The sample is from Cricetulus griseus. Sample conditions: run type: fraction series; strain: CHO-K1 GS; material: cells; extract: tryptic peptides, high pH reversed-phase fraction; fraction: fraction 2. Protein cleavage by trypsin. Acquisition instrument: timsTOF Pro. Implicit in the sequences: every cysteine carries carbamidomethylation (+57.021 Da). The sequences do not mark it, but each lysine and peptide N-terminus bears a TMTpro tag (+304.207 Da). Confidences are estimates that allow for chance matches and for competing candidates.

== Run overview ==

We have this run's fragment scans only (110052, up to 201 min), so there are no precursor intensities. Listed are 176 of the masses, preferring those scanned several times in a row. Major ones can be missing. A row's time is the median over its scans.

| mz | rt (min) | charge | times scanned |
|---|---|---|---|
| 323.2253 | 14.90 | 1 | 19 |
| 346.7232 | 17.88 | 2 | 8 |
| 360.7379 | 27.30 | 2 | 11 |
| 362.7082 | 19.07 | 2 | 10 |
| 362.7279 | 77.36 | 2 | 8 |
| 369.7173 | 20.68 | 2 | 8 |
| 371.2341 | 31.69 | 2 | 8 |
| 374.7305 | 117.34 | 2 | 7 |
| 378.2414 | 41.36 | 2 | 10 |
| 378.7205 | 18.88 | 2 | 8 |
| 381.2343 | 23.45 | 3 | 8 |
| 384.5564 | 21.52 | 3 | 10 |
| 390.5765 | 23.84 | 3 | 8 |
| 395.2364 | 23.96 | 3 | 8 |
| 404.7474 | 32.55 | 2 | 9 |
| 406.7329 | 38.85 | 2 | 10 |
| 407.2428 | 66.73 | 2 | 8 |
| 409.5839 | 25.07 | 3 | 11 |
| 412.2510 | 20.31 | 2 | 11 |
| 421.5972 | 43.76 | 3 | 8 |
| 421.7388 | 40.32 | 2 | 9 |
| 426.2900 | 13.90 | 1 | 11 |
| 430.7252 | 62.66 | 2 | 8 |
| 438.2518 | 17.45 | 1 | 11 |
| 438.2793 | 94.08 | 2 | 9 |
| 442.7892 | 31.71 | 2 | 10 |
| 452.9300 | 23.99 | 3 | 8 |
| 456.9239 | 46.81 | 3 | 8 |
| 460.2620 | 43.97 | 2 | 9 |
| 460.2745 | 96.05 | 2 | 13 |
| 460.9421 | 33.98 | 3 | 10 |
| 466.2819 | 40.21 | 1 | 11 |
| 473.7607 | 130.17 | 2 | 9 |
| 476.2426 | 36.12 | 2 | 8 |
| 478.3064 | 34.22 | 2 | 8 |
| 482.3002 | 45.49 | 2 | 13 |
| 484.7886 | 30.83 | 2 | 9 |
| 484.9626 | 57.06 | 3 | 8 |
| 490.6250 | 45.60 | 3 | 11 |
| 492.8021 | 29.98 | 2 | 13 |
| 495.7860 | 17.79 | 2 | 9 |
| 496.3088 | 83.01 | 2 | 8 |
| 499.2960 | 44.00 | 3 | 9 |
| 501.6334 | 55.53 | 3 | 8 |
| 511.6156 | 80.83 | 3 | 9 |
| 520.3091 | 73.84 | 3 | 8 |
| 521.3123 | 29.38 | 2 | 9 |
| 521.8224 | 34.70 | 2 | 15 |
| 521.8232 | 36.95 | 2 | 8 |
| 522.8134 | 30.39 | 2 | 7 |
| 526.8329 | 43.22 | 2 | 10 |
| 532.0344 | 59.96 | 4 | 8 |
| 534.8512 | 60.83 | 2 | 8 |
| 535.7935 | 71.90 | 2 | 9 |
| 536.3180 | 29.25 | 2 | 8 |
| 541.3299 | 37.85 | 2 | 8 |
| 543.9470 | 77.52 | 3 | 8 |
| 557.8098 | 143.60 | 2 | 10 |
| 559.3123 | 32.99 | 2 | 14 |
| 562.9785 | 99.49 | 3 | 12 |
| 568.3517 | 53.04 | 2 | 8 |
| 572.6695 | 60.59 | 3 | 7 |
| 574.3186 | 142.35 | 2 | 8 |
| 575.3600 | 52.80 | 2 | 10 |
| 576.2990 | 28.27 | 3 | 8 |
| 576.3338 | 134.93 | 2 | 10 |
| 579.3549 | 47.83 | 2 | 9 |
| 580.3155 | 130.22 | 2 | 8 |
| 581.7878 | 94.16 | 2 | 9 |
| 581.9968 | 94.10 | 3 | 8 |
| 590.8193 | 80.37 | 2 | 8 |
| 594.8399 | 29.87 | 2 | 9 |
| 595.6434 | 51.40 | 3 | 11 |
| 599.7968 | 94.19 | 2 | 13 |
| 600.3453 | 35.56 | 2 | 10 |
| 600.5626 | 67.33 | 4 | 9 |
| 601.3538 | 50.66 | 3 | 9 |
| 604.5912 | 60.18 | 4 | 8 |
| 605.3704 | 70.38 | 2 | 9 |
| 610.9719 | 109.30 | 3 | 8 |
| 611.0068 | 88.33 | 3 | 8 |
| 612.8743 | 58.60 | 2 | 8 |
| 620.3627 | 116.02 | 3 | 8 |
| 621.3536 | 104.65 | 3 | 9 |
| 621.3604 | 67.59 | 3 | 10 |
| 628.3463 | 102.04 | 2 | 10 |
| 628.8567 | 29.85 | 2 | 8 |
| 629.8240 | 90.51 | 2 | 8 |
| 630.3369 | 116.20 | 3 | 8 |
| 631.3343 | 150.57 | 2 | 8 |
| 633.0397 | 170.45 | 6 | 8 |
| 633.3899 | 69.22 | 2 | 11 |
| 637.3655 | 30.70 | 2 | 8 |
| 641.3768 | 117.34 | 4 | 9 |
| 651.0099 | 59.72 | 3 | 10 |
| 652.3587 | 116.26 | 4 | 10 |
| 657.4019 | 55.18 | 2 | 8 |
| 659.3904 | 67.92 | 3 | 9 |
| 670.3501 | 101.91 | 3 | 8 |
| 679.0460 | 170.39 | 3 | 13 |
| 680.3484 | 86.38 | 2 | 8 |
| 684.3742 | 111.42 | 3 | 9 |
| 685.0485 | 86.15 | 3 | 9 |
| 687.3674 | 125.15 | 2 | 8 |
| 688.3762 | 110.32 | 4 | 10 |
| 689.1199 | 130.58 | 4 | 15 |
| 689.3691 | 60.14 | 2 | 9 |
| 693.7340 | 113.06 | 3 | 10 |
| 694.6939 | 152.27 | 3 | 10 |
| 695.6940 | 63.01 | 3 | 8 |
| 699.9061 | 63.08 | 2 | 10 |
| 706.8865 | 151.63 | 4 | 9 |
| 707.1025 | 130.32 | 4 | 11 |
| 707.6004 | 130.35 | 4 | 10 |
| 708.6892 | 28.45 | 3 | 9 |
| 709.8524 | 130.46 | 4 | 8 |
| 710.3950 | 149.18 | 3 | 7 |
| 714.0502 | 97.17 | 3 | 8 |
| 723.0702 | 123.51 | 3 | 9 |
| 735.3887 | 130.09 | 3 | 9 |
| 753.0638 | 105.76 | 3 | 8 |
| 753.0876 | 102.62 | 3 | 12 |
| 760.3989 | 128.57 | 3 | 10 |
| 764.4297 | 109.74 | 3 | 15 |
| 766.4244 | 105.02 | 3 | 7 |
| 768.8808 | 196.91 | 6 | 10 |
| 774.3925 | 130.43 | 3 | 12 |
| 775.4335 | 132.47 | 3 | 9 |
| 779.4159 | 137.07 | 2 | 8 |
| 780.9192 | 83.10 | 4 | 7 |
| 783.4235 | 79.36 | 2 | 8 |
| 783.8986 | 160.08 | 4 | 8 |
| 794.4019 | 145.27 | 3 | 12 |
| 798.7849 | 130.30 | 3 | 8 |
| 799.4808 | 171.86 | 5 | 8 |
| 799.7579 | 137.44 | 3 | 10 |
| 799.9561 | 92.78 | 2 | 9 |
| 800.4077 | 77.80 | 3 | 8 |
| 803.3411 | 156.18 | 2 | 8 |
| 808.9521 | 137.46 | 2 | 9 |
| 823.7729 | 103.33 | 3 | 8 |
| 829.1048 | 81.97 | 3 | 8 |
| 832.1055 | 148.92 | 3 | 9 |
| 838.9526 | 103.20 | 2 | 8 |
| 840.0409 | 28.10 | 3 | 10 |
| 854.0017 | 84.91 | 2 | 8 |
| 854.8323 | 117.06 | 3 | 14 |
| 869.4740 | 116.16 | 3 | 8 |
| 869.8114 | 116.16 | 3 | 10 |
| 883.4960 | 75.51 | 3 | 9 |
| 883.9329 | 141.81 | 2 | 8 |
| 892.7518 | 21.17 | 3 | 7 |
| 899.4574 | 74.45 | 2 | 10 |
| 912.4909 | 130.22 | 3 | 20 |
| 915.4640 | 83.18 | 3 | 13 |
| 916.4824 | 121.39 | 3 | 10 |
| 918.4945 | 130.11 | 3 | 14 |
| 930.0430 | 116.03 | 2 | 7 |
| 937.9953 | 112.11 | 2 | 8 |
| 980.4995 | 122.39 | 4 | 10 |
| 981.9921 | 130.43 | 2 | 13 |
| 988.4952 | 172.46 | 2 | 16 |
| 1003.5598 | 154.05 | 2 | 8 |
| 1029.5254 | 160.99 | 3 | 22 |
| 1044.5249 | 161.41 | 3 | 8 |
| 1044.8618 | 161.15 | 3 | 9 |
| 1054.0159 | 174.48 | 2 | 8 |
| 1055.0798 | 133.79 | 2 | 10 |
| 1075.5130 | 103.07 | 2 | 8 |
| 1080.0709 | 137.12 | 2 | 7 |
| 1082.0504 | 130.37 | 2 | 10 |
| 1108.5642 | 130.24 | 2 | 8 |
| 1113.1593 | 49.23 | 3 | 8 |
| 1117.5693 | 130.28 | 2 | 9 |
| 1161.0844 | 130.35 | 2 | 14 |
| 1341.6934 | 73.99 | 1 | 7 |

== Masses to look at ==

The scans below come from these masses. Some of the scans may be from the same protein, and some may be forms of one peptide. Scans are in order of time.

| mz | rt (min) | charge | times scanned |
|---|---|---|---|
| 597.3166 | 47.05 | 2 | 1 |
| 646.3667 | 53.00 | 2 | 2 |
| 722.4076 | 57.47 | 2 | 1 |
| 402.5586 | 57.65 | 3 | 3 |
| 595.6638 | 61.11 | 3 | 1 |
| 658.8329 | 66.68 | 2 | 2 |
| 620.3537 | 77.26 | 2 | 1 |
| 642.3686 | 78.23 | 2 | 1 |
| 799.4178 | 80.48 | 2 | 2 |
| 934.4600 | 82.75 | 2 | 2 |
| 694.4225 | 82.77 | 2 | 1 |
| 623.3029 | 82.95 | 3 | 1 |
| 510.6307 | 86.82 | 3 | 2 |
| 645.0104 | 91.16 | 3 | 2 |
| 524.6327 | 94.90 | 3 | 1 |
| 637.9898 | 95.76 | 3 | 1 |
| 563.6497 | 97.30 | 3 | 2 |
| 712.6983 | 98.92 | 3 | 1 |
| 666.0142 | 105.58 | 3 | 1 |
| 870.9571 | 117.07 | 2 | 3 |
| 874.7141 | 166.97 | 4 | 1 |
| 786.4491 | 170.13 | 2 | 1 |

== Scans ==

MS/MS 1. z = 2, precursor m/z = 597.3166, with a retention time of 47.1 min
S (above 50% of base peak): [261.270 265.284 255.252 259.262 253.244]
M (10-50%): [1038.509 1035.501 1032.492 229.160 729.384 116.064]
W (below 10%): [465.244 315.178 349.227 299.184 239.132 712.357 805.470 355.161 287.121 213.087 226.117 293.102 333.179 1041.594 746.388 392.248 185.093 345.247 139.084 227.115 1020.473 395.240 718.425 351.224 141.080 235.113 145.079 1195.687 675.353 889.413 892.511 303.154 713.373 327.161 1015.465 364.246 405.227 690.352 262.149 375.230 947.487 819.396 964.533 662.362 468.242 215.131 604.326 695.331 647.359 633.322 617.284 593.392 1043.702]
Top hit: CPQELSR [very likely]
Protein: Condensin complex subunit 1 (Ncapd2, A0A9J7GFE8)
Assignments: y2 262.15; y3 375.23; y6 729.38; b1 465.24; b3 690.35; b4 819.40; y6-NH3 712.36; a3 662.36

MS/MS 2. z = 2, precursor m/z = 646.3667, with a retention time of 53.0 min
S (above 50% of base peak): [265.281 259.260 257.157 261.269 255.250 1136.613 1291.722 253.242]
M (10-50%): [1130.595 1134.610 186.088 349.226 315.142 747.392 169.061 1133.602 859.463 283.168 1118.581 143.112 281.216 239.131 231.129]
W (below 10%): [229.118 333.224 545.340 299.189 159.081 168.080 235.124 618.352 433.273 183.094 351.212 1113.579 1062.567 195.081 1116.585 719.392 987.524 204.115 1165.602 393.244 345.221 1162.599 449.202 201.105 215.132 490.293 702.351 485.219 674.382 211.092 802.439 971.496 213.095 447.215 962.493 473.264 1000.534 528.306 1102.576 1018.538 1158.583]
Top hit: QGQELSAVR [near certain]
Protein: UBX domain-containing protein 1 (LOC113830638, A0A061IF88)
Assignments: y3 345.22; y5 545.34; y6 674.38; y7 802.44; y8 859.46; b1 433.27; b2 490.29; b3 618.35; b4 747.39; b7 1018.54; y2-NH3 257.16; y5-NH3 528.31; b2-NH3 473.26; b7-H2O 1000.53; prec 1291.72

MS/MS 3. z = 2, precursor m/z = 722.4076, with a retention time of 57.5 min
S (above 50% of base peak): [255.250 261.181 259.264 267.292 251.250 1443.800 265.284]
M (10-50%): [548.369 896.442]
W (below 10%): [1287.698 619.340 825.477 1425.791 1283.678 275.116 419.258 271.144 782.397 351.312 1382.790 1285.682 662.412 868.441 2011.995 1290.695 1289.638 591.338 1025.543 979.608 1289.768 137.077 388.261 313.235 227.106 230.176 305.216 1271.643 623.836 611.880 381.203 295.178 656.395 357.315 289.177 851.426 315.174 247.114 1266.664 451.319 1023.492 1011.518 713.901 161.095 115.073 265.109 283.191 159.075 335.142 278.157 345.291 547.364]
Top hit: NAEYNPK [very likely]
Protein: TATA-box-binding protein isoform X1 (Tbp, A0A9J7FHU2)
Assignments: y1 451.32; y2 548.37; y3 662.41; y4 825.48; y6 1025.54; b1 419.26; b3 619.34; b4 782.40; b5 896.44; a3 591.34; a5 868.44; prec-NH3++ 713.90; prec 1443.80; cleaved tag 305.22

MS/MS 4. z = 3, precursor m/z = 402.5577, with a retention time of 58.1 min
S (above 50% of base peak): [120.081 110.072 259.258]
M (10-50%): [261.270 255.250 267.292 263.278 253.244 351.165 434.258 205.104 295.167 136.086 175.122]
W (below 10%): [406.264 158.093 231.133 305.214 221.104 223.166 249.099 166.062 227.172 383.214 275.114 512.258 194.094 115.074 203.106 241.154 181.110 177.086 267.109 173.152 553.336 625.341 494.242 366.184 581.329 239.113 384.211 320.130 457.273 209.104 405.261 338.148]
Top hit: EFLEHAR [toss-up]
Protein: Large ribosomal subunit protein mL45 (Mrpl45, A0A8C2L6W2), if the peptide is right
Assignments: y1 175.12; y3 383.21; y4 512.26; y5 625.34; b1 434.26; b2 581.33; y1-NH3 158.09; y3-NH3 366.18; y4-H2O 494.24; a1 406.26; a2 553.34; internal-HA-CO 181.11; internal-HA 209.10; internal-EH-CO 239.11; internal-EH-H2O 249.10; internal-EH 267.11; internal-EHA 338.15; immonium H 110.07; immonium F 120.08; cleaved tag 305.21

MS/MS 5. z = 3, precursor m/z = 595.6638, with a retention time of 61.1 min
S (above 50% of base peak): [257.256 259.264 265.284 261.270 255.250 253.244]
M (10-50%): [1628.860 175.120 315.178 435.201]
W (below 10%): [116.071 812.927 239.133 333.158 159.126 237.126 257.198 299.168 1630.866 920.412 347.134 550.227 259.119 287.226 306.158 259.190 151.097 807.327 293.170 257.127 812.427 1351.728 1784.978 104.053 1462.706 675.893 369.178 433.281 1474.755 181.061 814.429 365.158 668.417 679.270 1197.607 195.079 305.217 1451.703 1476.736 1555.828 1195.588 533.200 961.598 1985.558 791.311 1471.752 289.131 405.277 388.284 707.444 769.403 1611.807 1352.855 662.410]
Top hit: QKLQEDEMR [very likely]
Protein: UBX domain-containing protein 1 (LOC113830638, A0A061IF88)
Assignments: y1 175.12; y2 306.16; y3 435.20; y4 550.23; y5 679.27; y6 807.33; y7 920.41; b6++ 675.89; y2-NH3 289.13; y4-NH3 533.20; a1 405.28; prec 1784.98; immonium M 104.05

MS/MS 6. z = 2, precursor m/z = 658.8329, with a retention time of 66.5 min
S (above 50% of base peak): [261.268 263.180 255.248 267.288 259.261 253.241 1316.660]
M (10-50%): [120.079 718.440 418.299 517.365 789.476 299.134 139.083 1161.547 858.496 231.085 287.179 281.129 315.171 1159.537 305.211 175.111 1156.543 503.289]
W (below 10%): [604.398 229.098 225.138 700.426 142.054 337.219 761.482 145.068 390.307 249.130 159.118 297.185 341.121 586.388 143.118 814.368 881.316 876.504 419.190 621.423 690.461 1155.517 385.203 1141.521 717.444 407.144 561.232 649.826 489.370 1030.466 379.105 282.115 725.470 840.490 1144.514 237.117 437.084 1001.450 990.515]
Top hit: no reliable match

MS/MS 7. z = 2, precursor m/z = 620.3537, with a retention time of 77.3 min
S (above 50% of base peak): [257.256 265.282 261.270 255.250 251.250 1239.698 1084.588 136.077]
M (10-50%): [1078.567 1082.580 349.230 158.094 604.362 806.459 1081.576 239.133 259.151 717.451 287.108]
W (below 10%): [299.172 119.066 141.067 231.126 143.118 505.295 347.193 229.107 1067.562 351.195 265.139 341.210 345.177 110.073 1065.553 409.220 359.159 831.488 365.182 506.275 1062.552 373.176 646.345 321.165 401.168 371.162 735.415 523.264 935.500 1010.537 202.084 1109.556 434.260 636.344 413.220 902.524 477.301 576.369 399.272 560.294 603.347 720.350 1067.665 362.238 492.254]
Top hit: EAVLNAYR [near certain]
Protein: Condensin complex subunit 1 (Ncapd2, A0A9J7GFE8)
Assignments: y3 409.22; y4 523.26; y5 636.34; y6 735.42; y7 806.46; b1 434.26; b2 505.30; b3 604.36; b4 717.45; b5 831.49; b6 902.52; y1-NH3 158.09; a2 477.30; a3 576.37; prec 1239.70; immonium Y 136.08

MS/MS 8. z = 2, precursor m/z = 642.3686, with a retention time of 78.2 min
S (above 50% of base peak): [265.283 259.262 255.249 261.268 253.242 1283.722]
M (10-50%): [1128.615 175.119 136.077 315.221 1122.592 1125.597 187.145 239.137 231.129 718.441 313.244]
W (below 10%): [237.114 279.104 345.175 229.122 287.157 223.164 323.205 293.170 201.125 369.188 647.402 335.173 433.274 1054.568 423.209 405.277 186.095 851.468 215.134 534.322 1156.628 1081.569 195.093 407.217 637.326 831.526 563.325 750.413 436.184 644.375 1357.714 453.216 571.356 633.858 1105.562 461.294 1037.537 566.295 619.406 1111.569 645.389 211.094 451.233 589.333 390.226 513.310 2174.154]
Top hit: QTLAIYDR [very likely]
Protein: Large ribosomal subunit protein mL45 (Mrpl45, A0A8C2L6W2)
Assignments: y1 175.12; y3 453.22; y4 566.30; y5 637.33; y6 750.41; y7 851.47; b1 433.27; b2 534.32; b3 647.40; b4 718.44; b5 831.53; y3-NH3 436.18; a1 405.28; a3 619.41; prec-NH3++ 633.86; prec 1283.72; immonium Y 136.08

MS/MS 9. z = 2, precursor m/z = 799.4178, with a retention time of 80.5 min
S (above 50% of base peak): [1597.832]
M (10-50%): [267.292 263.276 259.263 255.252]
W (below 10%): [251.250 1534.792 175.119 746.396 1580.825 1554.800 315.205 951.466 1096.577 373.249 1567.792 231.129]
Top hit: LNDSVTLSSSDR [toss-up]
Protein: Nuclear pore complex protein Nup155 (Nup155, A0A8C2N6I4), if the peptide is right
Assignments: y1 175.12; y9 951.47; prec 1597.83

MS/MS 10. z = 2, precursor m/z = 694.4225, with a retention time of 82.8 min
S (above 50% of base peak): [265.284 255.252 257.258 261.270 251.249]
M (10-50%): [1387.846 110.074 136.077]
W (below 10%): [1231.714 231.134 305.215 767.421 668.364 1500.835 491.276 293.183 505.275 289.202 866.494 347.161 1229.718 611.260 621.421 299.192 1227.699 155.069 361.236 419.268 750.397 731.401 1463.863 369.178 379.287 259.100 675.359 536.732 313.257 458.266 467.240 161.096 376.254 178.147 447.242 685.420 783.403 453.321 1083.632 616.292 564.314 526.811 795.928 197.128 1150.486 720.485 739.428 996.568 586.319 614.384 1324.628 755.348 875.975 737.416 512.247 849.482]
Top hit: AEYVVAK [very likely]
Protein: NADH dehydrogenase [ubiquinone] iron-sulfur protein 7, mitochondrial (H671_5g15035, A0A061HYL6)
Assignments: y3 621.42; y4 720.49; b1 376.25; b3 668.36; b4 767.42; b5 866.49; a4 739.43; prec-H2O++ 685.42; prec 1387.85; immonium Y 136.08; cleaved tag 305.22

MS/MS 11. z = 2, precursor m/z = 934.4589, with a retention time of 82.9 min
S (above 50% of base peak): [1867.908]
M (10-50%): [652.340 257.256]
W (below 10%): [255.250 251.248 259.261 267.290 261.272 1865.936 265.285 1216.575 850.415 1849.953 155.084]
Top hit: AGWACPGPDPGPEPR [toss-up]
Protein: Actin-related protein 5 (Actr5, A0A9J7G601), if the peptide is right
Assignments: y6 652.34; b5 850.42; b9 1216.58; prec 1867.91

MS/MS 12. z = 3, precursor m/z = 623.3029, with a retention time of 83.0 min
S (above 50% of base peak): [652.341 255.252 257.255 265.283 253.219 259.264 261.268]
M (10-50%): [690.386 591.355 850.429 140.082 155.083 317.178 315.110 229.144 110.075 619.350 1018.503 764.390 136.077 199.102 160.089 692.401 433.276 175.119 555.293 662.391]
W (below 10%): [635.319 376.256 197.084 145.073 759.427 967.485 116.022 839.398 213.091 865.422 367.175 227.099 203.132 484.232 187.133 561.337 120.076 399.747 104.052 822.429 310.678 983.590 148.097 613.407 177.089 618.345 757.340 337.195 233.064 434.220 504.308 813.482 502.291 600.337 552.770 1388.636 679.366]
Top hit: AGWACPGPDPGPEPR [very likely]
Protein: Actin-related protein 5 (Actr5, A0A9J7G601)
Assignments: y1 175.12; y5 555.29; y6 652.34; y10 1018.50; b1 376.26; b2 433.28; b3 619.35; b4 690.39; b5 850.43; y6-NH3 635.32; a3 591.36; a5 822.43

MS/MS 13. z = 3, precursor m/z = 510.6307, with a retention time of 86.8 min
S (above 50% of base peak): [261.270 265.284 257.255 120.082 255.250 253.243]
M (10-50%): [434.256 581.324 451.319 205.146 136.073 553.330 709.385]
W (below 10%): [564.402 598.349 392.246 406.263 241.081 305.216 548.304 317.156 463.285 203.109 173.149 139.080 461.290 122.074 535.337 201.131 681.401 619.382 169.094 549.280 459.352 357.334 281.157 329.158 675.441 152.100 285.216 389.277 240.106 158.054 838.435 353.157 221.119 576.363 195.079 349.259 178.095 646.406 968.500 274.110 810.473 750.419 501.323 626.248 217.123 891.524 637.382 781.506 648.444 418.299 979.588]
Top hit: EFQEQLK [near certain]
Protein: Nuclear pore complex protein Nup155 (Nup155, A0A8C2N6I4)
Assignments: y1 451.32; y2 564.40; b1 434.26; b2 581.32; b3 709.39; y3-NH3 675.44; a1 406.26; a2 553.33; immonium F 120.08; cleaved tag 305.22

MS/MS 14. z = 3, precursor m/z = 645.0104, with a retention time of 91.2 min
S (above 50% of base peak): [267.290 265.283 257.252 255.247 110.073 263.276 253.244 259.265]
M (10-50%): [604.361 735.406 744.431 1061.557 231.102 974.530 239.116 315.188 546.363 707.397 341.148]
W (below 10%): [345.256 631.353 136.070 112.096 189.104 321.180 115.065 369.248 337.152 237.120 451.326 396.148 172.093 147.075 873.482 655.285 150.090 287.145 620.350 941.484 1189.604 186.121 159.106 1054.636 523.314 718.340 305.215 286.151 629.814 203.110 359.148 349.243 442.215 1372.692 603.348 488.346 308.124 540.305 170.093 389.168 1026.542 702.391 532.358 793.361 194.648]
Top hit: LADMHSTEISLQQR [near certain]
Protein: Nuclear pore complex protein Nup155 (Nup155, A0A8C2N6I4)
Assignments: y5 631.35; y6 744.43; y7 873.48; y8 974.53; y9 1061.56; b3 604.36; b4 735.41; b8 1189.60; y2-NH3 286.15; b6-H2O 941.48; immonium H 110.07; cleaved tag 305.22

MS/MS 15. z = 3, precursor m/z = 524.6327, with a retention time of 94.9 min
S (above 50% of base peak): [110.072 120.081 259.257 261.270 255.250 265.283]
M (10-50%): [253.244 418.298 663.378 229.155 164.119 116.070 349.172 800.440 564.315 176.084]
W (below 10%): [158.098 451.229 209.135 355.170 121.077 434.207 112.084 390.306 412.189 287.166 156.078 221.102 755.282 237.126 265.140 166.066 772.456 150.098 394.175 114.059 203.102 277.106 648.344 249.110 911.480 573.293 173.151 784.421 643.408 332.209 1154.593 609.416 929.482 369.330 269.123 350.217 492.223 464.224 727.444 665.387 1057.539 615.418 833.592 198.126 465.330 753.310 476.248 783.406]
Top hit: LPQEHVLFER [near certain]
Protein: Condensin complex subunit 1 (Ncapd2, A0A9J7GFE8)
Assignments: y3 451.23; y4 564.32; y5 663.38; y6 800.44; y7 929.48; y8 1057.54; y9 1154.59; b1 418.30; b3 643.41; b4 772.46; y3-NH3 434.21; y6-NH3 783.41; y7-H2O 911.48; a1 390.31; a3 615.42; internal-HVL 350.22; internal-PQEH 492.22; immonium H 110.07; immonium F 120.08

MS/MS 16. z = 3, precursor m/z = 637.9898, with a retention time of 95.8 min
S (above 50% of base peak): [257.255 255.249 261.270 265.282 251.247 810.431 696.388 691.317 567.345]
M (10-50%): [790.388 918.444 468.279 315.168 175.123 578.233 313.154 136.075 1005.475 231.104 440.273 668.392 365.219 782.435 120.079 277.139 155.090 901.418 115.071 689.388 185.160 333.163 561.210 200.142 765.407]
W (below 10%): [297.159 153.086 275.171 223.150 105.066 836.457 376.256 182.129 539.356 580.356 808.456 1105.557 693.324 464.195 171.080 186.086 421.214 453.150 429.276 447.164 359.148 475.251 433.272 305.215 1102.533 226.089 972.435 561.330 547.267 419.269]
Top hit: YVENPSQVLNCER [near certain]
Protein: Nuclear pore complex protein Nup155 (Nup155, A0A8C2N6I4)
Assignments: y3 464.20; y4 578.23; y5 691.32; y6 790.39; y7 918.44; y8 1005.48; y9 1102.53; b1 468.28; b2 567.35; b3 696.39; b4 810.43; y3-NH3 447.16; y4-NH3 561.21; y7-NH3 901.42; b7-NH3 1105.56; a2 539.36; a3 668.39; a4 782.44; internal-SQV 315.17; immonium Y 136.08; cleaved tag 305.22

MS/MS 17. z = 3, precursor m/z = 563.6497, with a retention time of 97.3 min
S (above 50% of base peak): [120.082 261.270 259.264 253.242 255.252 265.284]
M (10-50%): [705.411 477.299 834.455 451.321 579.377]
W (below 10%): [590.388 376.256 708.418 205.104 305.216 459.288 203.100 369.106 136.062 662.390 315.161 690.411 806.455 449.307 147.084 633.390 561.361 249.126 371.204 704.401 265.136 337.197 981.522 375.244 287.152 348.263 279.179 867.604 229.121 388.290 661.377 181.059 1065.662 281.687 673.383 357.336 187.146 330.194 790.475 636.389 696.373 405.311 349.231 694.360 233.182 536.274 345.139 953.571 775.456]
Top hit: ATIDEFEQK [near certain]
Protein: Condensin complex subunit 1 (Ncapd2, A0A9J7GFE8)
Assignments: y1 451.32; y2 579.38; y3 708.42; b1 376.26; b2 477.30; b3 590.39; b4 705.41; b5 834.46; b6 981.52; y3-H2O 690.41; b2-H2O 459.29; a2 449.31; a5 806.46; immonium F 120.08; cleaved tag 305.22

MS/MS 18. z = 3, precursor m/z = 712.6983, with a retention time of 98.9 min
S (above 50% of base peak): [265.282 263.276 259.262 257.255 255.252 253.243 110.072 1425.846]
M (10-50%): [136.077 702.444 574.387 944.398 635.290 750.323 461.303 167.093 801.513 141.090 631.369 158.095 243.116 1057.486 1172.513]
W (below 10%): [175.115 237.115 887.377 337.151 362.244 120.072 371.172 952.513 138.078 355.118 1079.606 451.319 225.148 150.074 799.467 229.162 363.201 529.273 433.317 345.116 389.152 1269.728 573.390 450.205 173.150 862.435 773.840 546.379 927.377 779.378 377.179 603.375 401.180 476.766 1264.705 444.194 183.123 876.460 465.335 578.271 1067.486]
Top hit: GVIQVYDLGHDGQGMSR [near certain]
Protein: Nuclear pore complex protein Nup155 (Nup155, A0A8C2N6I4)
Assignments: y4 450.21; y5 578.27; y6 635.29; y7 750.32; y8 887.38; y8++ 444.19; y9 944.40; y10 1057.49; y11 1172.51; b2 461.30; b3 574.39; b4 702.44; b5 801.51; b7 1079.61; y1-NH3 158.10; y9-NH3 927.38; immonium H 110.07; immonium Y 136.08

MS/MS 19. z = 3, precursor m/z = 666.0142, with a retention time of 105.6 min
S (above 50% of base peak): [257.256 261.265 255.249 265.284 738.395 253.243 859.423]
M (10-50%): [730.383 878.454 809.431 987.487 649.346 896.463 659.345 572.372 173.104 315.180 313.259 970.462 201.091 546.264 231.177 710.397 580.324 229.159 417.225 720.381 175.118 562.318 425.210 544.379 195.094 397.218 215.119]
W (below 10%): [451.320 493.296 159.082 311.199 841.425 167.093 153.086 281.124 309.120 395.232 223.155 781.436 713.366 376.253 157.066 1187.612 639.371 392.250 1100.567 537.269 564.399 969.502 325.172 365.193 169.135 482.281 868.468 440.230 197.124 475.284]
Top hit: STSSAASLQEALENAGR [near certain]
Protein: Nuclear pore complex protein Nup155 (Nup155, A0A8C2N6I4)
Assignments: y1 175.12; y4 417.23; y5 546.26; y6 659.35; y7 730.38; y8 859.42; y9 987.49; y10 1100.57; y11 1187.61; b1 392.25; b2 493.30; b3 580.32; b5 738.40; b6 809.43; b7 896.46; y7-NH3 713.37; y8-H2O 841.43; y9-NH3 970.46; b2-H2O 475.28; b3-H2O 562.32; b4-H2O 649.35; b5-H2O 720.38; b7-H2O 878.45; a5 710.40; a6 781.44; a7 868.47

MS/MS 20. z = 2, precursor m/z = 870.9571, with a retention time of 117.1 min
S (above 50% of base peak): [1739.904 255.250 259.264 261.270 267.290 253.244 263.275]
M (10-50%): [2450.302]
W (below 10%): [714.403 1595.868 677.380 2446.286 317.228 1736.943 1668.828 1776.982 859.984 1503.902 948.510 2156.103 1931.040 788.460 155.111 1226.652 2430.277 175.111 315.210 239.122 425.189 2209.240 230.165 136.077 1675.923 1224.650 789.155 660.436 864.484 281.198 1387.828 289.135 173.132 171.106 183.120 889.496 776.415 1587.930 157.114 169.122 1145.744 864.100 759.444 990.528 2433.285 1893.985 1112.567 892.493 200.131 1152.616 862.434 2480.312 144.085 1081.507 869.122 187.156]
Top hit: unidentified

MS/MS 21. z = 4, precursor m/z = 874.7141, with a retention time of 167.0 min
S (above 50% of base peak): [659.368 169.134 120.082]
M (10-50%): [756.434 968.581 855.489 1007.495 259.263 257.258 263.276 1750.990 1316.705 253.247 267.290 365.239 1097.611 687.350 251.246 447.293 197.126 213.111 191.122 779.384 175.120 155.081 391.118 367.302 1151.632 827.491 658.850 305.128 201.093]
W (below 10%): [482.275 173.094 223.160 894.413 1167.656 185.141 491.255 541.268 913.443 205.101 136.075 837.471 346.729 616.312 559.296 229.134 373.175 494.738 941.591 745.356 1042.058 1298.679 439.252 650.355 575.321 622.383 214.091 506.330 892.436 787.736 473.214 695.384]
Top hit: AAPDPVLEAEPVAFGSQPVPLVLDNGSFQAR [very likely]
Protein: Actin-related protein 5 (Actr5, A0A9J7G601)
Assignments: y1 175.12; y7 779.38; y8 894.41; y9 1007.50; y12 1316.71; y12++ 658.85; b2 447.29; b4 659.37; b5 756.43; b6 855.49; b7 968.58; b8 1097.61; y2-NH3 229.13; y12-H2O 1298.68; b6-H2O 837.47; immonium F 120.08

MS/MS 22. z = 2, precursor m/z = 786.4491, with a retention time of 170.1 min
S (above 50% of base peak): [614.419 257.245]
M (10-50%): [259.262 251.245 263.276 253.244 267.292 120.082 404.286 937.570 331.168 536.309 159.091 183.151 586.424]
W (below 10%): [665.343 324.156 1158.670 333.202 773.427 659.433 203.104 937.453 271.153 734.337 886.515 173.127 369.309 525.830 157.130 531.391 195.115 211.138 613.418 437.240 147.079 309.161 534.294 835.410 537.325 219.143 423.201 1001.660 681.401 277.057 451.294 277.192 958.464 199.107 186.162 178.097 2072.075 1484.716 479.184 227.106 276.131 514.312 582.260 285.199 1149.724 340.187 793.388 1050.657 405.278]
Top hit: VPLPPELVEQF [very likely]
Protein: Nuclear pore complex protein Nup155 (Nup155, A0A8C2N6I4)
Assignments: b1 404.29; b3 614.42; b6 937.57; b7 1050.66; b8 1149.72; a3 586.42; internal-PPE 324.16; internal-PEL 340.19; internal-LPPE 437.24; internal-PLPPE 534.29; internal-PPELV 536.31; immonium F 120.08

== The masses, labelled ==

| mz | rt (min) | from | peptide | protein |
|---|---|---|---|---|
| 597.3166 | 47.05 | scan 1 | CPQELSR | Ncapd2 |
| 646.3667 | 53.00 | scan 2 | QGQELSAVR | UBX domain-containing protein 1 (A0A061IF88) |
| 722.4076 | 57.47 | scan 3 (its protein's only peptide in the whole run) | NAEYNPK | Tbp (rests on one peptide) |
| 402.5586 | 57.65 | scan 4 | EFLEHAR (uncertain) | Mrpl45, if the peptide is right |
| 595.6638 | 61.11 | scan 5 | QKLQEDEMR | UBX domain-containing protein 1 (A0A061IF88) |
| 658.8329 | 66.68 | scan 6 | unlabelled | - |
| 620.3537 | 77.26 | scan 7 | EAVLNAYR | Ncapd2 |
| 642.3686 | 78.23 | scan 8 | QTLAIYDR | Mrpl45 |
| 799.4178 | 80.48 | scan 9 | LNDSVTLSSSDR (uncertain) | Nup155, if the peptide is right |
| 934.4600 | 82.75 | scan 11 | AGWACPGPDPGPEPR (uncertain) | Actr5, if the peptide is right |
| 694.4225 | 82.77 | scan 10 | AEYVVAK | NADH dehydrogenase [ubiquinone] iron-sulfur protein 7, mitochondrial (A0A061HYL6) |
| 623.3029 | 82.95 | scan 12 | AGWACPGPDPGPEPR | Actr5 |
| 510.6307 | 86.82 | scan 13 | EFQEQLK | Nup155 |
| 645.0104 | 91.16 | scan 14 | LADMHSTEISLQQR | Nup155 |
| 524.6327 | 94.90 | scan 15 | LPQEHVLFER | Ncapd2 |
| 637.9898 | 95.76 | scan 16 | YVENPSQVLNCER | Nup155 |
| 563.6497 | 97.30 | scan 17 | ATIDEFEQK | Ncapd2 |
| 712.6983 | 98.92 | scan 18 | GVIQVYDLGHDGQGMSR | Nup155 |
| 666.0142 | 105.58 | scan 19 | STSSAASLQEALENAGR | Nup155 |
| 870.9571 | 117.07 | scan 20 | unlabelled | - |
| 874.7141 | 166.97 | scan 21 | AAPDPVLEAEPVAFGSQPVPLVLDNGSFQAR | Actr5 |
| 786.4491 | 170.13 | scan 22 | VPLPPELVEQF | Nup155 |

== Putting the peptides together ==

- Scans 1, 7, 15 and 17: 4 peptides of Condensin complex subunit 1 (Ncapd2, A0A9J7GFE8). These scans cover residues 286-292, 682-689, 830-839 and 1270-1278 of its 1391 residues.
- Scans 2 and 5: 2 peptides of UBX domain-containing protein 1 (LOC113830638, A0A061IF88). These scans cover residues 127-144 of its 297 residues.
- Scans 12 and 21: 2 peptides of Actin-related protein 5 (Actr5, A0A9J7G601). These scans cover residues 13-58 of its 631 residues. Scan 11 may belong here too.
- Scans 13, 14, 16, 18, 19 and 22: 6 peptides of Nuclear pore complex protein Nup155 (Nup155, A0A8C2N6I4). These scans cover residues 13-29, 88-98, 299-315, 814-820, 1102-1115 and 1335-1347 of its 1392 residues. Scan 9 may belong here too.